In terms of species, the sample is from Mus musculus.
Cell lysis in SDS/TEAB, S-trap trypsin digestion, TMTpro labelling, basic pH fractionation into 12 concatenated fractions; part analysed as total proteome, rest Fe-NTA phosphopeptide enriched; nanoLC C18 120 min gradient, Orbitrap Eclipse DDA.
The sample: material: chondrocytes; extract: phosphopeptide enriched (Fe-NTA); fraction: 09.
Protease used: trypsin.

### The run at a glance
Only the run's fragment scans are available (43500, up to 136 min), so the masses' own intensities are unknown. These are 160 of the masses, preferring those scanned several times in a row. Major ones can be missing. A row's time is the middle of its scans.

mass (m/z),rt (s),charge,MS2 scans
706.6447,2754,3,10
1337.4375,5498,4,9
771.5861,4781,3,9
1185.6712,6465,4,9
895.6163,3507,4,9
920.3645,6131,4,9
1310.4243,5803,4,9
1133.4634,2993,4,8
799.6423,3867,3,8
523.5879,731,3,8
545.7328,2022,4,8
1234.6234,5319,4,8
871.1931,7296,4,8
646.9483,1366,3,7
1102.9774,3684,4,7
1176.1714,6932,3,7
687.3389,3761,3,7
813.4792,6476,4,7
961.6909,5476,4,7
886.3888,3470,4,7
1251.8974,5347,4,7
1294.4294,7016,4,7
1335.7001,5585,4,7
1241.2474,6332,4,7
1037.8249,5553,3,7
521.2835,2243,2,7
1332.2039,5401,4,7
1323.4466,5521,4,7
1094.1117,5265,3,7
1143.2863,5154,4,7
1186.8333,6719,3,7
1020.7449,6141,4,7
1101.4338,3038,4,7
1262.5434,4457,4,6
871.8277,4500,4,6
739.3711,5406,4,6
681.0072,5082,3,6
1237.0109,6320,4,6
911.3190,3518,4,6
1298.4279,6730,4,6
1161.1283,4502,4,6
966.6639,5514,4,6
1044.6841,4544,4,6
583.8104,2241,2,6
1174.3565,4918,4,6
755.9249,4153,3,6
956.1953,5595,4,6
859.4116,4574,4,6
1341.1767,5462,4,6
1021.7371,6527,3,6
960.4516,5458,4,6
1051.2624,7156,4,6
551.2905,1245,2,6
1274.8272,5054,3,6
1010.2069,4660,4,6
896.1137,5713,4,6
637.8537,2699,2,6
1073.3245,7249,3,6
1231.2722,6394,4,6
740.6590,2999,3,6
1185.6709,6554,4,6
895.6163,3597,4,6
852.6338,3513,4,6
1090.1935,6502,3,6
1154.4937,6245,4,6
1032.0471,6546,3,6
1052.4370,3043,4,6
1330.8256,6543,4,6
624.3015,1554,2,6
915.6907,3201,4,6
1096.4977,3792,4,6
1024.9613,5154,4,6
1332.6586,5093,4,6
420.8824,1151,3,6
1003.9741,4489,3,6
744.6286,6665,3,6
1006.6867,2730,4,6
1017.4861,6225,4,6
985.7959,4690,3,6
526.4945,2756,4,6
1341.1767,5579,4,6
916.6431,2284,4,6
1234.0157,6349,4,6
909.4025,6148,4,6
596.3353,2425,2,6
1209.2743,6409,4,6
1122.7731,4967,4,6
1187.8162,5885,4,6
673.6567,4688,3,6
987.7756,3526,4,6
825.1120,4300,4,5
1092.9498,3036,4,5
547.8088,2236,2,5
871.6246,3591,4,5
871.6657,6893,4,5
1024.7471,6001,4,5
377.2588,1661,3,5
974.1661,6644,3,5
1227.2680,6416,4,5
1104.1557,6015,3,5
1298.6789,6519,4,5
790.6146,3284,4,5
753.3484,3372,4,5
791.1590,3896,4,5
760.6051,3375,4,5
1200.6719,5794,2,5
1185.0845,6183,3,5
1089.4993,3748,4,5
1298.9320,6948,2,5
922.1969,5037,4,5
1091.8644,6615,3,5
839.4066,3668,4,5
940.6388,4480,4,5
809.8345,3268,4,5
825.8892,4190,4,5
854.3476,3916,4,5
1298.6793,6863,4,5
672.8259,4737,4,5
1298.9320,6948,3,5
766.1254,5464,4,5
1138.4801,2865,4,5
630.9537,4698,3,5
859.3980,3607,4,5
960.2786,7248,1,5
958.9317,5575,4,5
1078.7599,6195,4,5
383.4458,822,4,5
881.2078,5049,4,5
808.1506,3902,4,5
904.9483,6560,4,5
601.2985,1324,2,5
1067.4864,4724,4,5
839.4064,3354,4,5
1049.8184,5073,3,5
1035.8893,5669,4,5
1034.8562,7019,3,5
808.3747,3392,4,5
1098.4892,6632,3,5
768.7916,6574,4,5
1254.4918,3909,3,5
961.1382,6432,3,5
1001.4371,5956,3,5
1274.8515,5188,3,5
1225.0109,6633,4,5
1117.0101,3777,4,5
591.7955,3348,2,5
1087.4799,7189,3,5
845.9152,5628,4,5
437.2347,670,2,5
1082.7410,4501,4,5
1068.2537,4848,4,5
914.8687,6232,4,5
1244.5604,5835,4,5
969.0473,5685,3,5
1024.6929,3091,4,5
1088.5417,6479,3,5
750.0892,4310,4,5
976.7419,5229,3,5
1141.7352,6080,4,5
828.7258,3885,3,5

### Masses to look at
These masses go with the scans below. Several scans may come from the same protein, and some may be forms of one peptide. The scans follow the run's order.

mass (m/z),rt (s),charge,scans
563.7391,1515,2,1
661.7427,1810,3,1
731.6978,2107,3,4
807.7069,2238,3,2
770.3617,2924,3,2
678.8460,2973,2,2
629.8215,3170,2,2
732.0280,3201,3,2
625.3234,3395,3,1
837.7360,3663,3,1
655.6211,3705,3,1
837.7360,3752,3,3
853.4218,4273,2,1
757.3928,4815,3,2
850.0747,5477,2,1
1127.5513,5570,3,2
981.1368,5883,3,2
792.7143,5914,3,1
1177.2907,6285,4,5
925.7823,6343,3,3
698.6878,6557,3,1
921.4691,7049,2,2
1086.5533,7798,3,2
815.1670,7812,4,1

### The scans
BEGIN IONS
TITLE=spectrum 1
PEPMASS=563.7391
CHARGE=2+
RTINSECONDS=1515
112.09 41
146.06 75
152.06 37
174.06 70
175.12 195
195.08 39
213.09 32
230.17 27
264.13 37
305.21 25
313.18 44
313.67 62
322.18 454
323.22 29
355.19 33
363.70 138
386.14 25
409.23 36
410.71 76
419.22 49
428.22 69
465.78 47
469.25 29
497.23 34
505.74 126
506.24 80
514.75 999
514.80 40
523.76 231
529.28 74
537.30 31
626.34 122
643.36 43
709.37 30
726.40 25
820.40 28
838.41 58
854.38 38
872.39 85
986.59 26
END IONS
Suggested sequence: [+42.0106]-MET[+79.9663]PSQRR
Assignment confidence: very strong, 99%
Alternatives: nothing close
Source protein: Prelamin-A/C (Lmna, P48678)
Fragment annotation: 514.75 is precursor-98(2+); 322.18 is y5(2+); 175.12 is y1; 363.70 is y6-98(2+); 626.34 is y5-17; 146.06 is a1; 529.28 is y4-17; 174.06 is b1; 428.22 is y7-98(2+); 313.67 is y5-17(2+); 313.18 is y5-18(2+); 643.36 is y5; 112.09 is imm(R-17); 854.38 is b7-98; 469.25 is PSQR internal; 726.40 is y6-98; 386.14 is b3-98

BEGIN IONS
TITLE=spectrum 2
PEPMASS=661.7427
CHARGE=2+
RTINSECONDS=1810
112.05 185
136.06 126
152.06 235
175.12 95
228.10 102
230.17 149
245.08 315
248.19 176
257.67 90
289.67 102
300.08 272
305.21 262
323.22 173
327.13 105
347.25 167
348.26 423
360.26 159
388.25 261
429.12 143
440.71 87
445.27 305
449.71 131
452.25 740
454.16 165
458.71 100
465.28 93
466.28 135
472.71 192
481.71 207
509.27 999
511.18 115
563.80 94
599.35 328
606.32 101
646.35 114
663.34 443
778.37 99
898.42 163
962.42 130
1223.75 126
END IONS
Suggested sequence: [+304.2071]-M[+15.9949]GPGDS[+79.9663]DED
Assignment confidence: very strong, 99%
Alternatives: nothing close
Source protein: G-patch domain and KOW motifs-containing protein (Gpkow, Q56A08)
Fragment annotation: 509.27 is b2; 452.25 is b1; 663.34 is b4; 599.35 is b4-64; 245.08 is y2-18; 445.27 is b2-64; 305.21 is intact tag; 962.42 is b7-98; 327.13 is GPGD internal; 606.32 is b3; 778.37 is b5

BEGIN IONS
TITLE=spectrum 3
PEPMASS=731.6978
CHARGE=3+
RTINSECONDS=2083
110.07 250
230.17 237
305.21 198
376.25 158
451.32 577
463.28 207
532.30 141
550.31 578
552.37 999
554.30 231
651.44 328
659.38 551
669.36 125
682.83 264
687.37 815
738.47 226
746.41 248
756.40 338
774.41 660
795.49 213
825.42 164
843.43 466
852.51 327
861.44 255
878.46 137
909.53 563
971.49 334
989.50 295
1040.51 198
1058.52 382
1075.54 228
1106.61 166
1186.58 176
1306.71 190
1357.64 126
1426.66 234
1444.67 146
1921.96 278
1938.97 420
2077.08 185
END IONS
Suggested sequence: [+304.2071]-ASSHSSQS[+79.9663]QGGGSVTK[+304.2071]
Assignment confidence: very strong, 99%
Alternatives: nothing close
Source protein: Prelamin-A/C (Lmna, P48678)
Fragment annotation: 552.37 is y2; 687.37 is b4; 774.41 is b5; 550.31 is b3; 451.32 is y1; 909.53 is y7; 659.38 is a4; 843.43 is b6-18; 1058.52 is b8-98; 756.40 is b5-18; 971.49 is b7-18; 651.44 is y3; 852.51 is y6; 989.50 is b7; 861.44 is b6; 110.07 is imm(H); 746.41 is a5; 738.47 is y4; 795.49 is y5; 463.28 is b2; 305.21 is intact tag; 1186.58 is b9-98; 1106.61 is y9-98; 376.25 is b1; 1444.67 is b13-98; 532.30 is b3-18; 1357.64 is b12-98; 669.36 is b4-18

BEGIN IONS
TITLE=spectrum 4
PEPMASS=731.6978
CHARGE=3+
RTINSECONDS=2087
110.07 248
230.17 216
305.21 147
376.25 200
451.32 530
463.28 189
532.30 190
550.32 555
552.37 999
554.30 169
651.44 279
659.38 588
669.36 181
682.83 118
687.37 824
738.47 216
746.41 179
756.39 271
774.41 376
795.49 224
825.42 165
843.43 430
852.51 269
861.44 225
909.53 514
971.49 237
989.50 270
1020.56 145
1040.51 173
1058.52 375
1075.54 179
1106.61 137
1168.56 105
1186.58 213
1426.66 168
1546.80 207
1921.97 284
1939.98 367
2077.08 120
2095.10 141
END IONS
The same precursor as scan 3 and at about the same time. Recurring here: that scan's b7, y1, y2, y3, y4, y5, y6 and y7.
Suggested sequence: [+304.2071]-ASSHSSQS[+79.9663]QGGGSVTK[+304.2071]
Assignment confidence: very strong, 99%
Alternatives: nothing close
Source protein: Prelamin-A/C (Lmna, P48678)
Fragment annotation: 552.37 is y2; 687.37 is b4; 659.38 is a4; 550.32 is b3; 451.32 is y1; 909.53 is y7; 843.43 is b6-18; 774.41 is b5; 1058.52 is b8-98; 651.44 is y3; 756.39 is b5-18; 989.50 is b7; 852.51 is y6; 110.07 is imm(H); 971.49 is b7-18; 861.44 is b6; 795.49 is y5; 738.47 is y4; 1186.58 is b9-98; 376.25 is b1; 532.30 is b3-18; 463.28 is b2; 669.36 is b4-18; 746.41 is a5; 305.21 is intact tag; 1020.56 is y8-17; 1106.61 is y9-98

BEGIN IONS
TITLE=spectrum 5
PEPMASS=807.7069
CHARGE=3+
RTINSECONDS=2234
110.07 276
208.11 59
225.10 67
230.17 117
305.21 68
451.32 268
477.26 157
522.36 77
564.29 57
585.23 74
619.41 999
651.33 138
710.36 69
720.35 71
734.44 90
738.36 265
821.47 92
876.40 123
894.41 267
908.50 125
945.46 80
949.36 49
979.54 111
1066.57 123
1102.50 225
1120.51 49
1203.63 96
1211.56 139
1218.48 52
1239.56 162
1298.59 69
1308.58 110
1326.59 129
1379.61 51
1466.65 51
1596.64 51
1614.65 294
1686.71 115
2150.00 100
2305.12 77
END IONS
Suggested sequence: [+304.2071]-GDSSSSS[+79.9663]PEHSASSDPAK[+304.2071]
Assignment confidence: strong, 85%
Alternatives: [+304.2071]-GDSSSS[+79.9663]SPEHSASSDPAK[+304.2071] - very weak, 10%
Source protein: Ubiquitin carboxyl-terminal hydrolase 36 (Usp36, B1AQJ2)
Fragment annotation for the first candidate: 619.41 is y3; 110.07 is imm(H); 451.32 is y1; 894.41 is b7-98; 738.36 is b5; 477.26 is b2; 651.33 is b4; 908.50 is y6; 1066.57 is y8; 979.54 is y7; 1203.63 is y9; 821.47 is y5; 734.44 is y4; 522.36 is y2; 720.35 is b5-18; 710.36 is a5; 305.21 is intact tag; 225.10 is HS internal; 564.29 is b3; 1218.48 is b9; 1120.51 is b9-98

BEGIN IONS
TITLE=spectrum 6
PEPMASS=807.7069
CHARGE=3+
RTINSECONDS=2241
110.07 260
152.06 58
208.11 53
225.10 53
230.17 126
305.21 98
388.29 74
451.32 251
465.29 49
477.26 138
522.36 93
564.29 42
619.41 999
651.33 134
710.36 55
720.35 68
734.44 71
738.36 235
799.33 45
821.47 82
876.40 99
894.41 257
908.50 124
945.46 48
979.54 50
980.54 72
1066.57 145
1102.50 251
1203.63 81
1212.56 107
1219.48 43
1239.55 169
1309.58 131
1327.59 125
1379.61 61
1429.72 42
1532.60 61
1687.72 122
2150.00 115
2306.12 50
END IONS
The same precursor as scan 5 and at about the same time. Recurring here: scan 5's y2, y3, y4, y5, y6, y7, y8 and y9.
Suggested sequence: [+304.2071]-GDSSSSS[+79.9663]PEHSASSDPAK[+304.2071]
Assignment confidence: strong, 90%
Alternatives: [+304.2071]-GDSSSS[+79.9663]SPEHSASSDPAK[+304.2071] - very weak, 10%
Source protein: Ubiquitin carboxyl-terminal hydrolase 36 (Usp36, B1AQJ2)
Fragment annotation for the first candidate: 619.41 is y3; 110.07 is imm(H); 894.41 is b7-98; 451.32 is y1; 738.36 is b5; 1066.57 is y8; 477.26 is b2; 651.33 is b4; 908.50 is y6; 305.21 is intact tag; 522.36 is y2; 821.47 is y5; 1203.63 is y9; 734.44 is y4; 720.35 is b5-18; 710.36 is a5; 225.10 is HS internal; 979.54 is y7; 1429.72 is y11; 564.29 is b3

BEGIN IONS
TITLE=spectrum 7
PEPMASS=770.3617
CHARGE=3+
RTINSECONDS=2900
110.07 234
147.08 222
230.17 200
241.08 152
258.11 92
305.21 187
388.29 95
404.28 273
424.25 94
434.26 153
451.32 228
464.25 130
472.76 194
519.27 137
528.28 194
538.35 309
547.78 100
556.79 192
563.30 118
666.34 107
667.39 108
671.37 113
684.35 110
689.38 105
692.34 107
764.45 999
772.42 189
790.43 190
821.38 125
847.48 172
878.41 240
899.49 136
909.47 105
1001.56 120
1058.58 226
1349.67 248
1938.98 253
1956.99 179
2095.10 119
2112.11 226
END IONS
Suggested sequence: [+304.2071]-VSS[+79.9663]ETHQGPGT[+79.9663]PESK[+304.2071]
Assignment confidence: weak, 45%
Alternatives: [+304.2071]-VS[+79.9663]SETHQGPGT[+79.9663]PESK[+304.2071] - very weak, 35%; [+304.2071]-VSSET[+79.9663]HQGPGT[+79.9663]PESK[+304.2071] - very weak, 20%
Source protein: Nuclear mitotic apparatus protein 1 (Numa1, E9Q7G0)
Fragment annotation for the first candidate: 764.45 is y4; 538.35 is y2; 404.28 is b1; 110.07 is imm(H); 451.32 is y1; 1058.58 is y8-98; 528.28 is b7-98(2+); 556.79 is b8-98(2+); 790.43 is b5-98; 305.21 is intact tag; 847.48 is y5-98; 464.25 is b6-98(2+); 1001.56 is y7-98; 667.39 is y3; 689.38 is b4-98; 424.25 is y5-98(2+)

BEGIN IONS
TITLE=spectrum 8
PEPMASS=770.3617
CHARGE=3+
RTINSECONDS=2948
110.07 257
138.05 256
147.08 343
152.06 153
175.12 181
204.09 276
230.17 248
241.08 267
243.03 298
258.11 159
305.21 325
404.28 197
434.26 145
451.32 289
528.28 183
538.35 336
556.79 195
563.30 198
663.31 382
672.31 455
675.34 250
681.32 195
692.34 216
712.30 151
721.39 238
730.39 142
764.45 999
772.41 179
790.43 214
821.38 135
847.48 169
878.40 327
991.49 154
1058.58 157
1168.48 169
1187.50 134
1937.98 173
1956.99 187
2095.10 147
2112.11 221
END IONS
Suggested sequence: [+304.2071]-VSSET[+79.9663]HQGPGT[+79.9663]PESK[+304.2071]
Assignment confidence: very weak, 35%
Alternatives: [+304.2071]-VSS[+79.9663]ETHQGPGT[+79.9663]PESK[+304.2071] - very weak, 35%; [+304.2071]-VS[+79.9663]SETHQGPGT[+79.9663]PESK[+304.2071] - very weak, 30%
Source protein: Nuclear mitotic apparatus protein 1 (Numa1, E9Q7G0)
Fragment annotation for the first candidate: 764.45 is y4; 538.35 is y2; 305.21 is intact tag; 451.32 is y1; 110.07 is imm(H); 790.43 is b5-98; 404.28 is b1; 556.79 is b8-98(2+); 528.28 is b7-98(2+); 847.48 is y5-98; 1058.58 is y8-98

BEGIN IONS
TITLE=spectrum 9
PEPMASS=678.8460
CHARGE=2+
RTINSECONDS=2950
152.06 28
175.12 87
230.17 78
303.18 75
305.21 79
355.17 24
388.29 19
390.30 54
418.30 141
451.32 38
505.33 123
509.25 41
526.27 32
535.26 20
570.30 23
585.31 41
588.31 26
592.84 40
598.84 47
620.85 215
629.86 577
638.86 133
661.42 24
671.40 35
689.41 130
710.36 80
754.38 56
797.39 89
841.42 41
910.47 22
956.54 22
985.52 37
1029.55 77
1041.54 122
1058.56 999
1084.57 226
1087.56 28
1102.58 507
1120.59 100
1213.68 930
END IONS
Suggested sequence: [+304.2071]-LSPSPTS[+79.9663]QR
Assignment confidence: weak, 50%
Alternatives: [+304.2071]-LSPS[+79.9663]PTSQR - very weak, 30%; [+304.2071]-LSPSPT[+79.9663]SQR - very weak, 15%
Source protein: Prelamin-A/C (Lmna, P48678)
Fragment annotation for the first candidate: 629.86 is precursor-98(2+); 418.30 is b1; 689.41 is b4; 505.33 is b2; 175.12 is y1; 305.21 is intact tag; 303.18 is y2; 754.38 is y7-98; 390.30 is a1; 841.42 is y8-98; 671.40 is b4-18; 661.42 is a4; 570.30 is y5-98; 956.54 is b7-98

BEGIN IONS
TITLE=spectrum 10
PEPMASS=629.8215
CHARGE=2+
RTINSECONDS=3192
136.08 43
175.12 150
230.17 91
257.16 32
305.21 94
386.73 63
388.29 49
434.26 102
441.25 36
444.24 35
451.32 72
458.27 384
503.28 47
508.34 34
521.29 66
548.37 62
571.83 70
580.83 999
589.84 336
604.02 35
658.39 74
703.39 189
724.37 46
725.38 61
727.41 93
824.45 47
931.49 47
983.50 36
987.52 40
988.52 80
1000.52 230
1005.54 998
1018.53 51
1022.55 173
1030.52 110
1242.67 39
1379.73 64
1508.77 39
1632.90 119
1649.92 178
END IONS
Suggested sequence: [+304.2071]-ESLS[+79.9663]PSVR
Assignment confidence: strong, 85%
Alternatives: [+304.2071]-ES[+79.9663]LSPSVR - very weak, 10%
Source protein: Coiled-coil and C2 domain-containing protein 1B (Cc2d1b, Q8BRN9)
Fragment annotation for the first candidate: 580.83 is precursor-98(2+); 458.27 is y4; 703.39 is b4-98; 175.12 is y1; 434.26 is b1; 305.21 is intact tag; 727.41 is y7-98; 521.29 is b2; 503.28 is b2-18; 441.25 is y4-17; 257.16 is y2-17

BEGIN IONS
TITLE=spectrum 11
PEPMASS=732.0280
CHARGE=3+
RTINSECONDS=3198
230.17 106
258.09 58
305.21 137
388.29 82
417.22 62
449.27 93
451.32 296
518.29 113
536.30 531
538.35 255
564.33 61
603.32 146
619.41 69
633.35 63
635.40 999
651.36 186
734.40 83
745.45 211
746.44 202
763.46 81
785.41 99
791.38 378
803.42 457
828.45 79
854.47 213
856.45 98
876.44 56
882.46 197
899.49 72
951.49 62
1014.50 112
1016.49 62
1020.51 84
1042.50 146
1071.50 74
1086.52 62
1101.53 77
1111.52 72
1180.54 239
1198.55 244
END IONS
Suggested sequence: [+304.2071]-GSSPTS[+79.9663]PC[+57.0215]SSVQPSK[+304.2071]
Assignment confidence: strong, 85%
Alternatives: [+304.2071]-GSSPTSPC[+57.0215]S[+79.9663]SVQPSK[+304.2071] - very weak, 5%; [+304.2071]-GSSPTSPC[+57.0215]SS[+79.9663]VQPSK[+304.2071] - very weak, 5%
Source protein: Double-stranded RNA-binding protein Staufen homolog 2 (Stau2, Q8CJ67)
Fragment annotation for the first candidate: 635.40 is y3; 536.30 is b3; 803.42 is b6-98; 451.32 is y1; 538.35 is y2; 745.45 is y4-18; 746.44 is y4-17; 305.21 is intact tag; 518.29 is b3-18; 449.27 is b2; 734.40 is b5; 763.46 is y4; 633.35 is b4; 258.09 is PC[+57.0215] internal

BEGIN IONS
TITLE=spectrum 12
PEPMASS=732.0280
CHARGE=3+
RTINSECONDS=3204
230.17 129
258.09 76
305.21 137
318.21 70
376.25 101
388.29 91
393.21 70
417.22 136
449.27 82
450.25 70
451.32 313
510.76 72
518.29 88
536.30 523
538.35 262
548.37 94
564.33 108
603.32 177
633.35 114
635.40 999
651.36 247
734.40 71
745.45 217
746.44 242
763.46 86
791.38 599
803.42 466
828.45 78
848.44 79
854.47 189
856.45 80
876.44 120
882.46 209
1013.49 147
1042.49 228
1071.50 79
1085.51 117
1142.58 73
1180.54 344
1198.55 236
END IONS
Same precursor as scan 11 and at about the same time. Shared peaks include scan 11's b2, b3, b4, b5, y1, y2, y3 and y4.
Suggested sequence: [+304.2071]-GSSPTS[+79.9663]PC[+57.0215]SSVQPSK[+304.2071]
Assignment confidence: strong, 85%
Alternatives: [+304.2071]-GSSPTSPC[+57.0215]S[+79.9663]SVQPSK[+304.2071] - very weak, 5%; [+304.2071]-GSSPTSPC[+57.0215]SS[+79.9663]VQPSK[+304.2071] - very weak, 5%
Source protein: Double-stranded RNA-binding protein Staufen homolog 2 (Stau2, Q8CJ67)
Fragment annotation for the first candidate: 635.40 is y3; 536.30 is b3; 803.42 is b6-98; 451.32 is y1; 538.35 is y2; 746.44 is y4-17; 745.45 is y4-18; 305.21 is intact tag; 633.35 is b4; 518.29 is b3-18; 763.46 is y4; 449.27 is b2; 258.09 is PC[+57.0215] internal; 734.40 is b5; 318.21 is y3(2+)

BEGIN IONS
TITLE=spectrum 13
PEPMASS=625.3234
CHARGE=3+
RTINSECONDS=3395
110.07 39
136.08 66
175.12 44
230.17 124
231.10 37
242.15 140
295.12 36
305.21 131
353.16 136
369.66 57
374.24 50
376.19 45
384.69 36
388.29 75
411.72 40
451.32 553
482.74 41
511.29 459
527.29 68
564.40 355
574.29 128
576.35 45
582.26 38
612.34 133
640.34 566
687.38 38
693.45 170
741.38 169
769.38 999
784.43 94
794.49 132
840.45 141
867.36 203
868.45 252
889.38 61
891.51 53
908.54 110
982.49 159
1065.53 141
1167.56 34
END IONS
Suggested sequence: [+304.2071]-S[+79.9663]HEEVNTELK[+304.2071]
Assignment confidence: very strong, 99%
Alternatives: nothing close
Source protein: Integrator complex subunit 6 (Ints6, Q6PCM2)
Fragment annotation: 769.38 is b4-98; 640.34 is b3-98; 451.32 is y1; 511.29 is b2-98; 564.40 is y2; 868.45 is b5-98; 867.36 is b4; 693.45 is y3; 982.49 is b6-98; 794.49 is y4; 305.21 is intact tag; 908.54 is y5; 369.66 is b3(2+); 891.51 is y5-17; 110.07 is imm(H); 582.26 is b7-18(2+); 231.10 is TE internal

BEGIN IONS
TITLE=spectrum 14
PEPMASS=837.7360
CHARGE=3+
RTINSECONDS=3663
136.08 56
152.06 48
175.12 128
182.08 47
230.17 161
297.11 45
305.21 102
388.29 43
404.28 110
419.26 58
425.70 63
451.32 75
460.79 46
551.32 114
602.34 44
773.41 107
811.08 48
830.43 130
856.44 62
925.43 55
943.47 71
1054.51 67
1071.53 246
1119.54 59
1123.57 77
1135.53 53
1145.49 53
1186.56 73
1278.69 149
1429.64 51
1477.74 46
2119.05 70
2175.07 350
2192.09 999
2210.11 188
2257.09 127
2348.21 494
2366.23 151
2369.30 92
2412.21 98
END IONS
Suggested sequence: [+304.2071]-NK[+304.2071]S[+79.9663]NEDQSM[+15.9949]GNWQIR
Assignment confidence: strong, 90%
Alternatives: nothing close
Source protein: Prelamin-A/C (Lmna, P48678)
Fragment annotation: 1071.53 is y9-64; 1278.69 is b6-98; 175.12 is y1; 773.41 is y6; 305.21 is intact tag; 1186.56 is y10-64; 943.47 is y8-64; 856.44 is y7-64; 419.26 is b1; 1135.53 is y9; 1429.64 is y12-64; 460.79 is b3-98(2+); 602.34 is y4

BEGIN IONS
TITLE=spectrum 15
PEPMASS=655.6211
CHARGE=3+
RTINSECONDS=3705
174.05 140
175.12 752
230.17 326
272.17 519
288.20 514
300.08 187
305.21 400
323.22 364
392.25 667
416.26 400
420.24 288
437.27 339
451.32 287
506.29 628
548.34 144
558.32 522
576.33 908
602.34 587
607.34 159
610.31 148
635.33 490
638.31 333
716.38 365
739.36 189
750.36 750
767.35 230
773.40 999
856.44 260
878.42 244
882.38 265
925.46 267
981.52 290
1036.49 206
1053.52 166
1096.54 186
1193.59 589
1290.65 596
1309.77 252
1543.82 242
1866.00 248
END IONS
Relative to scan 14, this peptide measures about 546.34 Da lighter. Recurring here: that scan's y1, y4 and y6.
Suggested sequence: [+304.2071]-SNEDQS[+79.9663]M[+15.9949]GNWQIR
Assignment confidence: very strong, 99%
Alternatives: nothing close
Source protein: Prelamin-A/C (Lmna, P48678)
Fragment annotation: 773.40 is y6; 175.12 is y1; 750.36 is b4; 392.25 is b1; 506.29 is b2; 602.34 is y4; 288.20 is y2; 635.33 is b3; 416.26 is y3; 305.21 is intact tag; 716.38 is y5; 856.44 is y7-64; 878.42 is b5; 607.34 is a3

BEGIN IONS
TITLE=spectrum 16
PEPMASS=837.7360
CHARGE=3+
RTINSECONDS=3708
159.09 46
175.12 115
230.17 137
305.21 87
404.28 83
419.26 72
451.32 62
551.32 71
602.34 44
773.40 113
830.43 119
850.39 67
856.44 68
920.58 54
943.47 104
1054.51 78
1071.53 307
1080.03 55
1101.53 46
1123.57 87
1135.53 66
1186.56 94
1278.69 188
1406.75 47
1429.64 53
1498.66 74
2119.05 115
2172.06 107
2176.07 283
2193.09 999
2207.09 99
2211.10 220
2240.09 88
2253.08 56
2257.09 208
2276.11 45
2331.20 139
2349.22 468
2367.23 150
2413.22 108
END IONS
Same precursor as scan 14. Shared peaks include scan 14's b1, y1, y4, y6 and y9.
Suggested sequence: [+304.2071]-NK[+304.2071]S[+79.9663]NEDQSM[+15.9949]GNWQIR
Assignment confidence: strong, 90%
Alternatives: nothing close
Source protein: Prelamin-A/C (Lmna, P48678)
Fragment annotation: 1071.53 is y9-64; 1278.69 is b6-98; 175.12 is y1; 773.40 is y6; 943.47 is y8-64; 1186.56 is y10-64; 305.21 is intact tag; 419.26 is b1; 856.44 is y7-64; 1135.53 is y9; 920.58 is b3-98; 1429.64 is y12-64; 1406.75 is b7-98; 159.09 is imm(W); 602.34 is y4

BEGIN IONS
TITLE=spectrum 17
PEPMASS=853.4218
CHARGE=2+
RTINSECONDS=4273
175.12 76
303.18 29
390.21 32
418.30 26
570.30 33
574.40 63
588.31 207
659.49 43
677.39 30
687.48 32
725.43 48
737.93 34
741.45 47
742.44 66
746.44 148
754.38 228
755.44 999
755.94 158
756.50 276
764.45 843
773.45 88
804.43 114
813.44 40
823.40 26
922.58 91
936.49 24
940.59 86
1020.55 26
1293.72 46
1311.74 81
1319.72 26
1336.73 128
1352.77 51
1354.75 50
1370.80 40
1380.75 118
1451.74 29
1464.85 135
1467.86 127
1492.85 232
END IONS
Suggested sequence: [+304.2071]-LRLS[+79.9663]PS[+79.9663]PTSQR
Assignment confidence: strong, 95%
Alternatives: nothing close
Source protein: Prelamin-A/C (Lmna, P48678)
Fragment annotation: 756.50 is b4-98; 754.38 is y7-98; 588.31 is y5; 804.43 is precursor-98(2+); 175.12 is y1; 574.40 is b2; 659.49 is a3; 570.30 is y5-18; 390.21 is y3; 687.48 is b3; 303.18 is y2; 1020.55 is b6-98; 418.30 is b1

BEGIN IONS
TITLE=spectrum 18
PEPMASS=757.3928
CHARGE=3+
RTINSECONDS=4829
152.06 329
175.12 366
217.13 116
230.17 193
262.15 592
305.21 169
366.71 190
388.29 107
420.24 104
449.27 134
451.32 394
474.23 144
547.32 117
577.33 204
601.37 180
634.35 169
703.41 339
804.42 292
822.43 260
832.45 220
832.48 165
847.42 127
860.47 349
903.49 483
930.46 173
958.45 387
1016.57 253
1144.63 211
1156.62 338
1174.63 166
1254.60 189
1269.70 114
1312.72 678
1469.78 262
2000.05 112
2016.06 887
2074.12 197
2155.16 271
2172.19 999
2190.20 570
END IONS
Suggested sequence: [+304.2071]-RAS[+79.9663]MQPAQIAEGVGITTR
Assignment confidence: very strong, 99%
Alternatives: nothing close
Source protein: Nuclear mitotic apparatus protein 1 (Numa1, E9Q7G0)
Fragment annotation: 1312.72 is y13; 903.49 is y9; 958.45 is b5; 175.12 is y1; 860.47 is b5-98; 703.41 is y7; 1156.62 is b8-98; 1469.78 is b11-98; 1016.57 is y10; 832.45 is y8; 1144.63 is y11; 366.71 is b4-98(2+); 1254.60 is b8; 601.37 is b3-98; 930.46 is a5; 305.21 is intact tag; 547.32 is y5; 1269.70 is b9-98

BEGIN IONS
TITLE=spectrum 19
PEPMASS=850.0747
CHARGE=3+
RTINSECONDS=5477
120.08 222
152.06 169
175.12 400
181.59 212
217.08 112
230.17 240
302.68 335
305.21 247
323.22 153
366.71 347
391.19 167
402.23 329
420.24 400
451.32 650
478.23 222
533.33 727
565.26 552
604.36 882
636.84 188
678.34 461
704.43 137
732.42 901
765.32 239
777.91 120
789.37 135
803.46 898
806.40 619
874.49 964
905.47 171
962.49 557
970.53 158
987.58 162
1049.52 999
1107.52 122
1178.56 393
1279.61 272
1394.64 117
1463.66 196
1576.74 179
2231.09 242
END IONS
Suggested sequence: [+304.2071]-DLAQAALS[+79.9663]DTESGVQLSSSER
Assignment confidence: very strong, 99%
Alternatives: nothing close
Source protein: Rootletin (Crocc, Q8CJ40)
Fragment annotation: 1049.52 is y10; 874.49 is b6; 732.42 is b4; 803.46 is b5; 604.36 is b3; 533.33 is b2; 806.40 is y7; 962.49 is y9; 565.26 is y5; 678.34 is y6; 420.24 is b1; 175.12 is y1; 1178.56 is y11; 1279.61 is y12; 305.21 is intact tag; 478.23 is y4; 1463.66 is y14-98; 1576.74 is y15-98; 905.47 is y8; 391.19 is y3; 987.58 is b7; 704.43 is a4; 789.37 is y7-17; 1394.64 is y13; 217.08 is DT internal

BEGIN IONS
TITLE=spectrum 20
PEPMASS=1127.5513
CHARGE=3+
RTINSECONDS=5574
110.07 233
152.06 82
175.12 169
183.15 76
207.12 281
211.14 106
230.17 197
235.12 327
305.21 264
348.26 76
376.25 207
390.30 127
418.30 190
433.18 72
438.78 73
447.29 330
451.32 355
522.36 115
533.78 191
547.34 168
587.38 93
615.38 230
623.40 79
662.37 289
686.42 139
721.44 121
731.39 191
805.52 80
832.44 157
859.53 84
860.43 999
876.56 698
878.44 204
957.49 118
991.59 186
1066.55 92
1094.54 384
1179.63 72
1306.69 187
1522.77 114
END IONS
Suggested sequence: [+304.2071]-IEDS[+79.9663]EPHIPLIDDTDAEDDAPTK[+304.2071]R
Assignment confidence: very strong, 99%
Alternatives: nothing close
Source protein: Plasma membrane calcium-transporting ATPase 1 (Atp2b1, G5E829)
Fragment annotation: 860.43 is b5-98; 876.56 is y5; 1094.54 is b7-98; 235.12 is PH internal; 662.37 is b3; 207.12 is PH-28 internal; 305.21 is intact tag; 110.07 is imm(H); 731.39 is b4-98; 418.30 is b1; 1306.69 is y9; 991.59 is y6; 175.12 is y1; 547.34 is b2; 390.30 is a1; 957.49 is b6-98; 1522.77 is y11; 211.14 is IP internal; 859.53 is y5-17; 805.52 is y4; 183.15 is IP-28 internal; 438.78 is y5(2+)

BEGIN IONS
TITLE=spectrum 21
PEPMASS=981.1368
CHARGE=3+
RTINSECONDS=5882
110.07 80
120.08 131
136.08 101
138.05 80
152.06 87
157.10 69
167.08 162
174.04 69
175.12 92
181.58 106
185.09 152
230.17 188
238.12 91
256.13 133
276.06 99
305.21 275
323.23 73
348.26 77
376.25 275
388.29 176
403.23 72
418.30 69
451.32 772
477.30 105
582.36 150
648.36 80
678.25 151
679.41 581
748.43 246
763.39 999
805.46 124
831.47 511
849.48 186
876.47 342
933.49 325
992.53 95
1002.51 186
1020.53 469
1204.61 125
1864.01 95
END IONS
Suggested sequence: [+304.2071]-ATGNDIGSPSPSAFC[+57.0215]DLTS[+79.9663]PMK[+304.2071]
Assignment confidence: very strong, 98%
Alternatives: nothing close
Source protein: Ubiquitin carboxyl-terminal hydrolase 36 (Usp36, B1AQJ2)
Fragment annotation: 763.39 is b5; 451.32 is y1; 679.41 is y3; 1020.53 is b8; 876.47 is b6; 933.49 is b7; 305.21 is intact tag; 376.25 is b1; 748.43 is y4-98; 849.48 is y5-98; 1002.51 is b8-18; 167.08 is SP-18 internal; 185.09 is SP internal; 678.25 is PSAFC[+57.0215]D internal; 582.36 is y2; 256.13 is PSA internal; 120.08 is imm(F); 1204.61 is b10; 477.30 is b2; 276.06 is C[+57.0215]D internal; 992.53 is a8; 238.12 is PSA-18 internal; 648.36 is b4; 348.26 is a1; 157.10 is SP-28 internal

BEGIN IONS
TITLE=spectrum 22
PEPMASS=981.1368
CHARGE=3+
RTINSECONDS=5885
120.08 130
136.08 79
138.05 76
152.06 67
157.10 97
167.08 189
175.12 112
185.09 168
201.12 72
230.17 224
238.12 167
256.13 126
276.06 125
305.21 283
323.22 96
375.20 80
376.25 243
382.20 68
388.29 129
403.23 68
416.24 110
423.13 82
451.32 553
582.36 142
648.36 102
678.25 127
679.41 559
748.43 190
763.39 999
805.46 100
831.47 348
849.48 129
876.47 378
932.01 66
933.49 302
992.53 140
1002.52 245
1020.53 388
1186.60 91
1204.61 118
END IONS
The same precursor as scan 21 and at about the same time. Shared peaks include scan 21's b5, b6, b7, b8, b10, y1, y2 and y3.
Suggested sequence: [+304.2071]-ATGNDIGSPSPSAFC[+57.0215]DLTS[+79.9663]PMK[+304.2071]
Assignment confidence: very strong, 98%
Alternatives: nothing close
Source protein: Ubiquitin carboxyl-terminal hydrolase 36 (Usp36, B1AQJ2)
Fragment annotation: 763.39 is b5; 679.41 is y3; 451.32 is y1; 1020.53 is b8; 876.47 is b6; 933.49 is b7; 305.21 is intact tag; 1002.52 is b8-18; 376.25 is b1; 748.43 is y4-98; 167.08 is SP-18 internal; 185.09 is SP internal; 238.12 is PSA-18 internal; 582.36 is y2; 992.53 is a8; 120.08 is imm(F); 849.48 is y5-98; 678.25 is PSAFC[+57.0215]D internal; 256.13 is PSA internal; 276.06 is C[+57.0215]D internal; 1204.61 is b10; 648.36 is b4; 157.10 is SP-28 internal; 1186.60 is b10-18; 423.13 is FC[+57.0215]D internal

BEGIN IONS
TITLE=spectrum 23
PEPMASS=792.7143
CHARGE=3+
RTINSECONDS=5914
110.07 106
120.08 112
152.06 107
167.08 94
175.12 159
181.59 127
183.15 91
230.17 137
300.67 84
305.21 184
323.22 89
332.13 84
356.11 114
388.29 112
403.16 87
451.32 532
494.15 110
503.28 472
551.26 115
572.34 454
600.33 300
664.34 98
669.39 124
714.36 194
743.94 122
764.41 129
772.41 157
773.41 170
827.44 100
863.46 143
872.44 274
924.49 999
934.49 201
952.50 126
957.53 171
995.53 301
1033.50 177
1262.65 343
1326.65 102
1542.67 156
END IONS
Suggested sequence: [+304.2071]-ES[+79.9663]PPPSAPSM[+15.9949]APISFGFTR
Assignment confidence: strong, 90%
Alternatives: nothing close
Source protein: G-patch domain and KOW motifs-containing protein (Gpkow, Q56A08)
Fragment annotation: 924.49 is y8; 503.28 is b2-98; 1262.65 is y12-64; 995.53 is y9; 600.33 is b3-98; 714.36 is y6; 305.21 is intact tag; 175.12 is y1; 952.50 is b7-98; 120.08 is imm(F); 1326.65 is y12; 827.44 is y7; 403.16 is APSM[+15.9949] internal; 332.13 is PSM[+15.9949] internal

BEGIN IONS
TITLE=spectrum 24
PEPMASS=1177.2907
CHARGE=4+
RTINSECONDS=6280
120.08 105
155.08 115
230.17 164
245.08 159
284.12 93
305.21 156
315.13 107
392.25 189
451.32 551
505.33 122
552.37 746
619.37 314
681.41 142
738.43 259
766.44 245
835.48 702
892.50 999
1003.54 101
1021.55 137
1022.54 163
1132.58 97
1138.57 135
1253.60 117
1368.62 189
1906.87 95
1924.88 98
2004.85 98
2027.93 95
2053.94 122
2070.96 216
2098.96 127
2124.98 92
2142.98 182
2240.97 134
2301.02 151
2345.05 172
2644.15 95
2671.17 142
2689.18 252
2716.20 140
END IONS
Suggested sequence: [+304.2071]-SLNFQEDDDTS[+79.9663]RETFASDTNEALASLDEAQEGPGETK[+304.2071]
Assignment confidence: weak, 45%
Alternatives: [+304.2071]-SLNFQEDDDT[+79.9663]SRETFASDTNEALASLDEAQEGPGETK[+304.2071] - very weak, 15%; [+304.2071]-SLNFQEDDDTSRET[+79.9663]FASDTNEALASLDEAQEGPGETK[+304.2071] - very weak, 10%; [+304.2071]-SLNFQEDDDTSRETFASDTNEALAS[+79.9663]LDEAQEGPGETK[+304.2071] - very weak, 10%
Source protein: Phosphorylated adapter RNA export protein (Phax, Q9JJT9)
Fragment annotation for the first candidate: 892.50 is y6; 552.37 is y2; 835.48 is y5; 451.32 is y1; 619.37 is b3; 738.43 is y4; 2689.18 is b21-98; 766.44 is b4; 1368.62 is b9; 392.25 is b1; 2142.98 is b16-98; 2345.05 is b18-98; 1022.54 is y7 isotope; 245.08 is ED internal; 305.21 is intact tag; 681.41 is y3; 1021.55 is y7; 1138.57 is b7; 2240.97 is b16; 505.33 is b2; 1253.60 is b8; 155.08 is GP internal; 315.13 is NEA internal; 120.08 is imm(F); 1003.54 is y7-18; 2004.85 is b14-18; 1924.88 is b14-98; 284.12 is EGP internal

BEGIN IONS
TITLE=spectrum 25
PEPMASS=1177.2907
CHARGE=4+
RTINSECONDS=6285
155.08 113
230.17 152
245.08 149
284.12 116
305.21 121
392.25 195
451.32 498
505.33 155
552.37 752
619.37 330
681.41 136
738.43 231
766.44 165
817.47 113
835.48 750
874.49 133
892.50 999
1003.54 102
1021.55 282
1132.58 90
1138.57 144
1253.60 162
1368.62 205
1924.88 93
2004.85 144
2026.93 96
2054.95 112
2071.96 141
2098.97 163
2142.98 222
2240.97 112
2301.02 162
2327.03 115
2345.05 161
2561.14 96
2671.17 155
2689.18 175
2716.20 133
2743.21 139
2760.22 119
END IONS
Suggested sequence: [+304.2071]-SLNFQEDDDTS[+79.9663]RETFASDTNEALASLDEAQEGPGETK[+304.2071]
Assignment confidence: weak, 60%
Alternatives: [+304.2071]-SLNFQEDDDTSRET[+79.9663]FASDTNEALASLDEAQEGPGETK[+304.2071] - very weak, 20%; [+304.2071]-SLNFQEDDDT[+79.9663]SRETFASDTNEALASLDEAQEGPGETK[+304.2071] - very weak, 15%
Source protein: Phosphorylated adapter RNA export protein (Phax, Q9JJT9)
Fragment annotation for the first candidate: 892.50 is y6; 552.37 is y2; 835.48 is y5; 451.32 is y1; 619.37 is b3; 1021.55 is y7; 738.43 is y4; 2142.98 is b16-98; 1368.62 is b9; 392.25 is b1; 2689.18 is b21-98; 766.44 is b4; 1253.60 is b8; 2345.05 is b18-98; 505.33 is b2; 245.08 is ED internal; 2004.85 is b14-18; 1138.57 is b7; 2071.96 is b15-98; 681.41 is y3; 874.49 is y6-18; 305.21 is intact tag; 2760.22 is b22-98; 284.12 is EGP internal; 817.47 is y5-18; 155.08 is GP internal; 2240.97 is b16; 1003.54 is y7-18; 1924.88 is b14-98

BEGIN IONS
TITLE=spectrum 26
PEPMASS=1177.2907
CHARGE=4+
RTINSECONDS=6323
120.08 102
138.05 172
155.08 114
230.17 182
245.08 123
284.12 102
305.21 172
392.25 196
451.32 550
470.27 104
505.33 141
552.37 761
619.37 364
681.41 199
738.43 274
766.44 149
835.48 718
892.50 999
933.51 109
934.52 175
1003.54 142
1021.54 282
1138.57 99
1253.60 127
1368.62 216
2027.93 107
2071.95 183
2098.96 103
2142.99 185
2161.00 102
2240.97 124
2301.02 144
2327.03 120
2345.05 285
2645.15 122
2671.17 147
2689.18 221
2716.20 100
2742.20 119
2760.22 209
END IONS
Suggested sequence: [+304.2071]-SLNFQEDDDTSRETFAS[+79.9663]DTNEALASLDEAQEGPGETK[+304.2071]
Assignment confidence: weak, 45%
Alternatives: [+304.2071]-SLNFQEDDDTS[+79.9663]RETFASDTNEALASLDEAQEGPGETK[+304.2071] - very weak, 25%; [+304.2071]-SLNFQEDDDTSRET[+79.9663]FASDTNEALASLDEAQEGPGETK[+304.2071] - very weak, 10%; [+304.2071]-SLNFQEDDDTSRETFASDT[+79.9663]NEALASLDEAQEGPGETK[+304.2071] - very weak, 10%
Source protein: Phosphorylated adapter RNA export protein (Phax, Q9JJT9)
Fragment annotation for the first candidate: 892.50 is y6; 552.37 is y2; 835.48 is y5; 451.32 is y1; 619.37 is b3; 2345.05 is b18-98; 1021.54 is y7; 738.43 is y4; 2689.18 is b21-98; 1368.62 is b9; 2760.22 is b22-98; 681.41 is y3; 392.25 is b1; 2142.99 is b16-18; 2071.95 is b15-18; 305.21 is intact tag; 766.44 is b4; 1003.54 is y7-18; 505.33 is b2; 1253.60 is b8; 245.08 is ED internal; 155.08 is GP internal; 2161.00 is b16; 284.12 is EGP internal; 120.08 is imm(F); 1138.57 is b7

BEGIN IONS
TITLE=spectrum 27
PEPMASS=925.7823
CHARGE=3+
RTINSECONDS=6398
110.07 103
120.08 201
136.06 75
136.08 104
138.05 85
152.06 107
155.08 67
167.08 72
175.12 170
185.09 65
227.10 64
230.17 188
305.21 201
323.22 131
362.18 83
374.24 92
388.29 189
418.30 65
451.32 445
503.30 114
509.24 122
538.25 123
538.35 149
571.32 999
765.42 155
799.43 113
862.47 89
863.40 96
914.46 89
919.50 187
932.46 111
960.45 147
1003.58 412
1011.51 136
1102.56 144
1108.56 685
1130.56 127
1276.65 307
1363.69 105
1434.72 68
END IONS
Suggested sequence: [+304.2071]-S[+79.9663]QPPS[+79.9663]PGLIASPAPPDLDPEAVR
Assignment confidence: very strong, 99%
Alternatives: nothing close
Source protein: Rootletin (Crocc, Q8CJ40)
Fragment annotation: 571.32 is y5; 1108.56 is y10; 1276.65 is y12; 305.21 is intact tag; 175.12 is y1; 960.45 is b6-98; 1011.51 is y9; 1130.56 is b8-98; 538.25 is PPDLD internal; 799.43 is y7; 1363.69 is y13; 863.40 is b5-98; 914.46 is y8; 167.08 is SP-18 internal; 1434.72 is y14; 155.08 is PG internal; 185.09 is SP internal; 227.10 is PE internal

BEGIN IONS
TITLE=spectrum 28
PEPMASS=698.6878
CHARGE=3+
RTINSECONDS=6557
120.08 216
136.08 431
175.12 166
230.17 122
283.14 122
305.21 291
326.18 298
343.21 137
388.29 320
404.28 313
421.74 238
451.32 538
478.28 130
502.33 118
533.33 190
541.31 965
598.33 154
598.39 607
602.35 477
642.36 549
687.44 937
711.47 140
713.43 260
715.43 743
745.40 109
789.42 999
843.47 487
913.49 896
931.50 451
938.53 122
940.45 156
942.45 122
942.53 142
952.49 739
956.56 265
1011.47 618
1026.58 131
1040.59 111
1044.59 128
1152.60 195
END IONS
Suggested sequence: [+304.2071]-VES[+79.9663]LESLYFTPTPAR
Assignment confidence: very strong, 99%
Alternatives: nothing close
Source protein: Nuclear mitotic apparatus protein 1 (Numa1, E9Q7G0)
Fragment annotation: 789.42 is y7; 541.31 is y5; 715.43 is b4-98; 952.49 is y8; 1011.47 is b6-18; 642.36 is y6; 602.35 is b3-98; 931.50 is b6-98; 136.08 is imm(Y); 404.28 is b1; 326.18 is y3-17; 305.21 is intact tag; 120.08 is imm(F); 1152.60 is y10; 533.33 is b2; 175.12 is y1; 343.21 is y3; 1044.59 is b7-98; 942.45 is b5

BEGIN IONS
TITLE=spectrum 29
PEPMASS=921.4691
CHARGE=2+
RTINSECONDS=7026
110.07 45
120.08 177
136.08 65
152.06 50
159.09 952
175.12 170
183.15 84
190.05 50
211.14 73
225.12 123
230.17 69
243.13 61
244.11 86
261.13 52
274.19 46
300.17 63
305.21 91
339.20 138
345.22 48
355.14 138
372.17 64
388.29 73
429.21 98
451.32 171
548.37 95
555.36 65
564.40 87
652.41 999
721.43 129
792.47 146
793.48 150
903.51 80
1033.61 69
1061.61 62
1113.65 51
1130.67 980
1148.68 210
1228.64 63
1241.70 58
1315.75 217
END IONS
Suggested sequence: [+42.0106]-SLWGQPLQAS[+79.9663]PPLAVR
Assignment confidence: very strong, 99%
Alternatives: nothing close
Source protein: Mucosa-associated lymphoid tissue lymphoma translocation protein 1 homolog (Malt1, Q2TBA3)
Fragment annotation: 652.41 is y6; 1130.67 is y11-98; 159.09 is imm(W); 1315.75 is y13-98; 175.12 is y1; 793.48 is y8-98 isotope; 792.47 is y8-98; 339.20 is QPL internal; 721.43 is y7-98; 225.12 is b2-18; 429.21 is b3; 244.11 is WG internal; 183.15 is PL-28 internal; 211.14 is PL internal; 1033.61 is y10-98; 555.36 is y5; 372.17 is WGQ internal; 300.17 is LW internal; 1228.64 is y11; 243.13 is b2; 345.22 is y3; 274.19 is y2

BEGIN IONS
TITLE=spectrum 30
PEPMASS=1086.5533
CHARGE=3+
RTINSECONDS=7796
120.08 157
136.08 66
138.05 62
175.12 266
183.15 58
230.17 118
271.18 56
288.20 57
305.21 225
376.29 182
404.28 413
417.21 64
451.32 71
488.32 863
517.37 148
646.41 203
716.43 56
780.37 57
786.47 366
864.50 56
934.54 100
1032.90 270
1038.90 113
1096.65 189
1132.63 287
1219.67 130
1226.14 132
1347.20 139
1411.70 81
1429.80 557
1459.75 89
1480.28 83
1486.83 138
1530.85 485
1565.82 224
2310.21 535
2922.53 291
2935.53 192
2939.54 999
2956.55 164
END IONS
Suggested sequence: [+304.2071]-VLEAS[+79.9663]PGRPSSM[+15.9949]DTPLSPTAFIDSILR
Assignment confidence: very strong, 98%
Alternatives: nothing close
Source protein: Heat shock factor protein 1 (Hsf1, P38532)
Fragment annotation: 488.32 is y4; 1429.80 is y13; 2310.21 is y22-64; 1530.85 is y14; 404.28 is b1; 786.47 is b5-98; 1132.63 is y10; 175.12 is y1; 305.21 is intact tag; 646.41 is b3; 1096.65 is b8-98; 376.29 is a1; 120.08 is imm(F); 517.37 is b2; 1219.67 is y11; 934.54 is y8; 417.21 is PTAF internal; 288.20 is y2; 271.18 is y2-17; 716.43 is y6

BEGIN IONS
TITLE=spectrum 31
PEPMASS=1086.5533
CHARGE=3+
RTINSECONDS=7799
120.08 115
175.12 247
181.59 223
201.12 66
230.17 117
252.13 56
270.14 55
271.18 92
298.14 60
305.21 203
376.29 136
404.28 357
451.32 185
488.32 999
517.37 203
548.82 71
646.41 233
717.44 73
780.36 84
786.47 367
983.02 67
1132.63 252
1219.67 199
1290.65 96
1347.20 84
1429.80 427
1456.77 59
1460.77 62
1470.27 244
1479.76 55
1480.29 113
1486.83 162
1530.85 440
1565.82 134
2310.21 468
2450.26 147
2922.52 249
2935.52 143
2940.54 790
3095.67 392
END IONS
Same precursor as scan 30 and at about the same time. Recurring here: scan 30's b2, b3, y1, y4, y10, y11, y13 and y14.
Suggested sequence: [+304.2071]-VLEAS[+79.9663]PGRPSSM[+15.9949]DTPLSPTAFIDSILR
Assignment confidence: strong, 90%
Alternatives: nothing close
Source protein: Heat shock factor protein 1 (Hsf1, P38532)
Fragment annotation: 488.32 is y4; 2310.21 is y22-64; 1530.85 is y14; 1429.80 is y13; 786.47 is b5-98; 404.28 is b1; 1132.63 is y10; 175.12 is y1; 646.41 is b3; 305.21 is intact tag; 517.37 is b2; 1219.67 is y11; 376.29 is a1; 120.08 is imm(F); 271.18 is y2-17; 717.44 is b4; 548.82 is b8-98(2+); 201.12 is LS internal; 252.13 is PTA-18 internal; 270.14 is PTA internal

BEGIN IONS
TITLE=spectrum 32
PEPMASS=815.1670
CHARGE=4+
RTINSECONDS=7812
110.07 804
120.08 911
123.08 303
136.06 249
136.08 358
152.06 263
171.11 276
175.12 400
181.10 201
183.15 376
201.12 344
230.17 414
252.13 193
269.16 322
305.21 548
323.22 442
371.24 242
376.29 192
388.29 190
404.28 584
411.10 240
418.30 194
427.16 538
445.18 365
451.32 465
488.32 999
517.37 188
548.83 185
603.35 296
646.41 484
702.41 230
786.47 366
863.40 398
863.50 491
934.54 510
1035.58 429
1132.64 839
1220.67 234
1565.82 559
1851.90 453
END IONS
Same neutral mass as scan 30, in a different charge state and at about the same time. The peaks in common include scan 30's b1, b2, b3, y1, y4, y8 and y10.
Suggested sequence: [+304.2071]-VLEAS[+79.9663]PGRPSSM[+15.9949]DTPLSPTAFIDSILR
Assignment confidence: strong, 90%
Alternatives: nothing close
Source protein: Heat shock factor protein 1 (Hsf1, P38532)
Fragment annotation: 488.32 is y4; 120.08 is imm(F); 1132.64 is y10; 404.28 is b1; 305.21 is intact tag; 934.54 is y8; 863.50 is y7; 646.41 is b3; 1035.58 is y9; 175.12 is y1; 786.47 is b5-98; 201.12 is LS internal; 603.35 is y5; 376.29 is a1; 517.37 is b2; 548.83 is b8-98(2+)

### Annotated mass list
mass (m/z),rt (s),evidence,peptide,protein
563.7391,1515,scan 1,[+42.0106]-MET[+79.9663]PSQRR,Lmna
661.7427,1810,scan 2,[+304.2071]-M[+15.9949]GPGDS[+79.9663]DED,Gpkow
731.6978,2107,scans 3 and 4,[+304.2071]-ASSHSSQS[+79.9663]QGGGSVTK[+304.2071],Lmna
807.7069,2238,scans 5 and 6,[+304.2071]-GDSSSSS[+79.9663]PEHSASSDPAK[+304.2071] (site uncertain),Usp36
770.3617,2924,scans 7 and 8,[+304.2071]-VSS[+79.9663]ETHQGPGT[+79.9663]PESK[+304.2071] (site uncertain),Numa1
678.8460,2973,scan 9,[+304.2071]-LSPSPTS[+79.9663]QR (site uncertain),Lmna
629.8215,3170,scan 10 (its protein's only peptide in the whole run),[+304.2071]-ESLS[+79.9663]PSVR (site uncertain),Cc2d1b (rests on one peptide)
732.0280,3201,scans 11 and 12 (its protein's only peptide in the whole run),[+304.2071]-GSSPTS[+79.9663]PC[+57.0215]SSVQPSK[+304.2071] (site uncertain),Stau2 (rests on one peptide)
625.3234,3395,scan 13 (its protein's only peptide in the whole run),[+304.2071]-S[+79.9663]HEEVNTELK[+304.2071],Ints6 (rests on one peptide)
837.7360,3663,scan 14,[+304.2071]-NK[+304.2071]S[+79.9663]NEDQSM[+15.9949]GNWQIR,Lmna
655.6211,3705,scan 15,[+304.2071]-SNEDQS[+79.9663]M[+15.9949]GNWQIR,Lmna
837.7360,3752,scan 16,[+304.2071]-NK[+304.2071]S[+79.9663]NEDQSM[+15.9949]GNWQIR,Lmna
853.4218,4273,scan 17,[+304.2071]-LRLS[+79.9663]PS[+79.9663]PTSQR,Lmna
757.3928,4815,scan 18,[+304.2071]-RAS[+79.9663]MQPAQIAEGVGITTR,Numa1
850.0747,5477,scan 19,[+304.2071]-DLAQAALS[+79.9663]DTESGVQLSSSER,Crocc
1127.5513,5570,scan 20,[+304.2071]-IEDS[+79.9663]EPHIPLIDDTDAEDDAPTK[+304.2071]R,Atp2b1
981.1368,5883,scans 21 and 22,[+304.2071]-ATGNDIGSPSPSAFC[+57.0215]DLTS[+79.9663]PMK[+304.2071],Usp36
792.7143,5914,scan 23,[+304.2071]-ES[+79.9663]PPPSAPSM[+15.9949]APISFGFTR,Gpkow
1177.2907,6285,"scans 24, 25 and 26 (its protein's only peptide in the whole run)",[+304.2071]-SLNFQEDDDTS[+79.9663]RETFASDTNEALASLDEAQEGPGETK[+304.2071] (site uncertain),Phax (rests on one peptide)
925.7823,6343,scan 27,[+304.2071]-S[+79.9663]QPPS[+79.9663]PGLIASPAPPDLDPEAVR,Crocc
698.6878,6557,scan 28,[+304.2071]-VES[+79.9663]LESLYFTPTPAR,Numa1
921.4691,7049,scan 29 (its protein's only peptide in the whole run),[+42.0106]-SLWGQPLQAS[+79.9663]PPLAVR,Malt1 (rests on one peptide)
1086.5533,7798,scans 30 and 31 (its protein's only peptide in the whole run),[+304.2071]-VLEAS[+79.9663]PGRPSSM[+15.9949]DTPLSPTAFIDSILR,Hsf1 (rests on one peptide)
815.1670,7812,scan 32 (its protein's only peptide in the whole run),[+304.2071]-VLEAS[+79.9663]PGRPSSM[+15.9949]DTPLSPTAFIDSILR,Hsf1 (rests on one peptide)

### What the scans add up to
- Scans 1, 3, 4, 9, 14, 15, 16 and 17: 6 peptides of Prelamin-A/C (Lmna, P48678). These scans cover residues 1-8, 387-397, 402-417 and 456-470 of its 665 residues.
- Scans 2 and 23: 2 peptides of G-patch domain and KOW motifs-containing protein (Gpkow, Q56A08). These scans cover residues 5-23 and 480-488 of its 488 residues.
- Scans 5, 6, 21 and 22: 2 peptides of Ubiquitin carboxyl-terminal hydrolase 36 (Usp36, B1AQJ2). These scans cover residues 604-621 and 698-719 of its 1098 residues.
- Scans 7, 8, 18 and 28: 3 peptides of Nuclear mitotic apparatus protein 1 (Numa1, E9Q7G0). These scans cover residues 1749-1763, 1949-1966 and 1972-1986 of its 2094 residues.
- Scans 19 and 27: 2 peptides of Rootletin (Crocc, Q8CJ40). These scans cover residues 457-477 and 1479-1501 of its 2009 residues.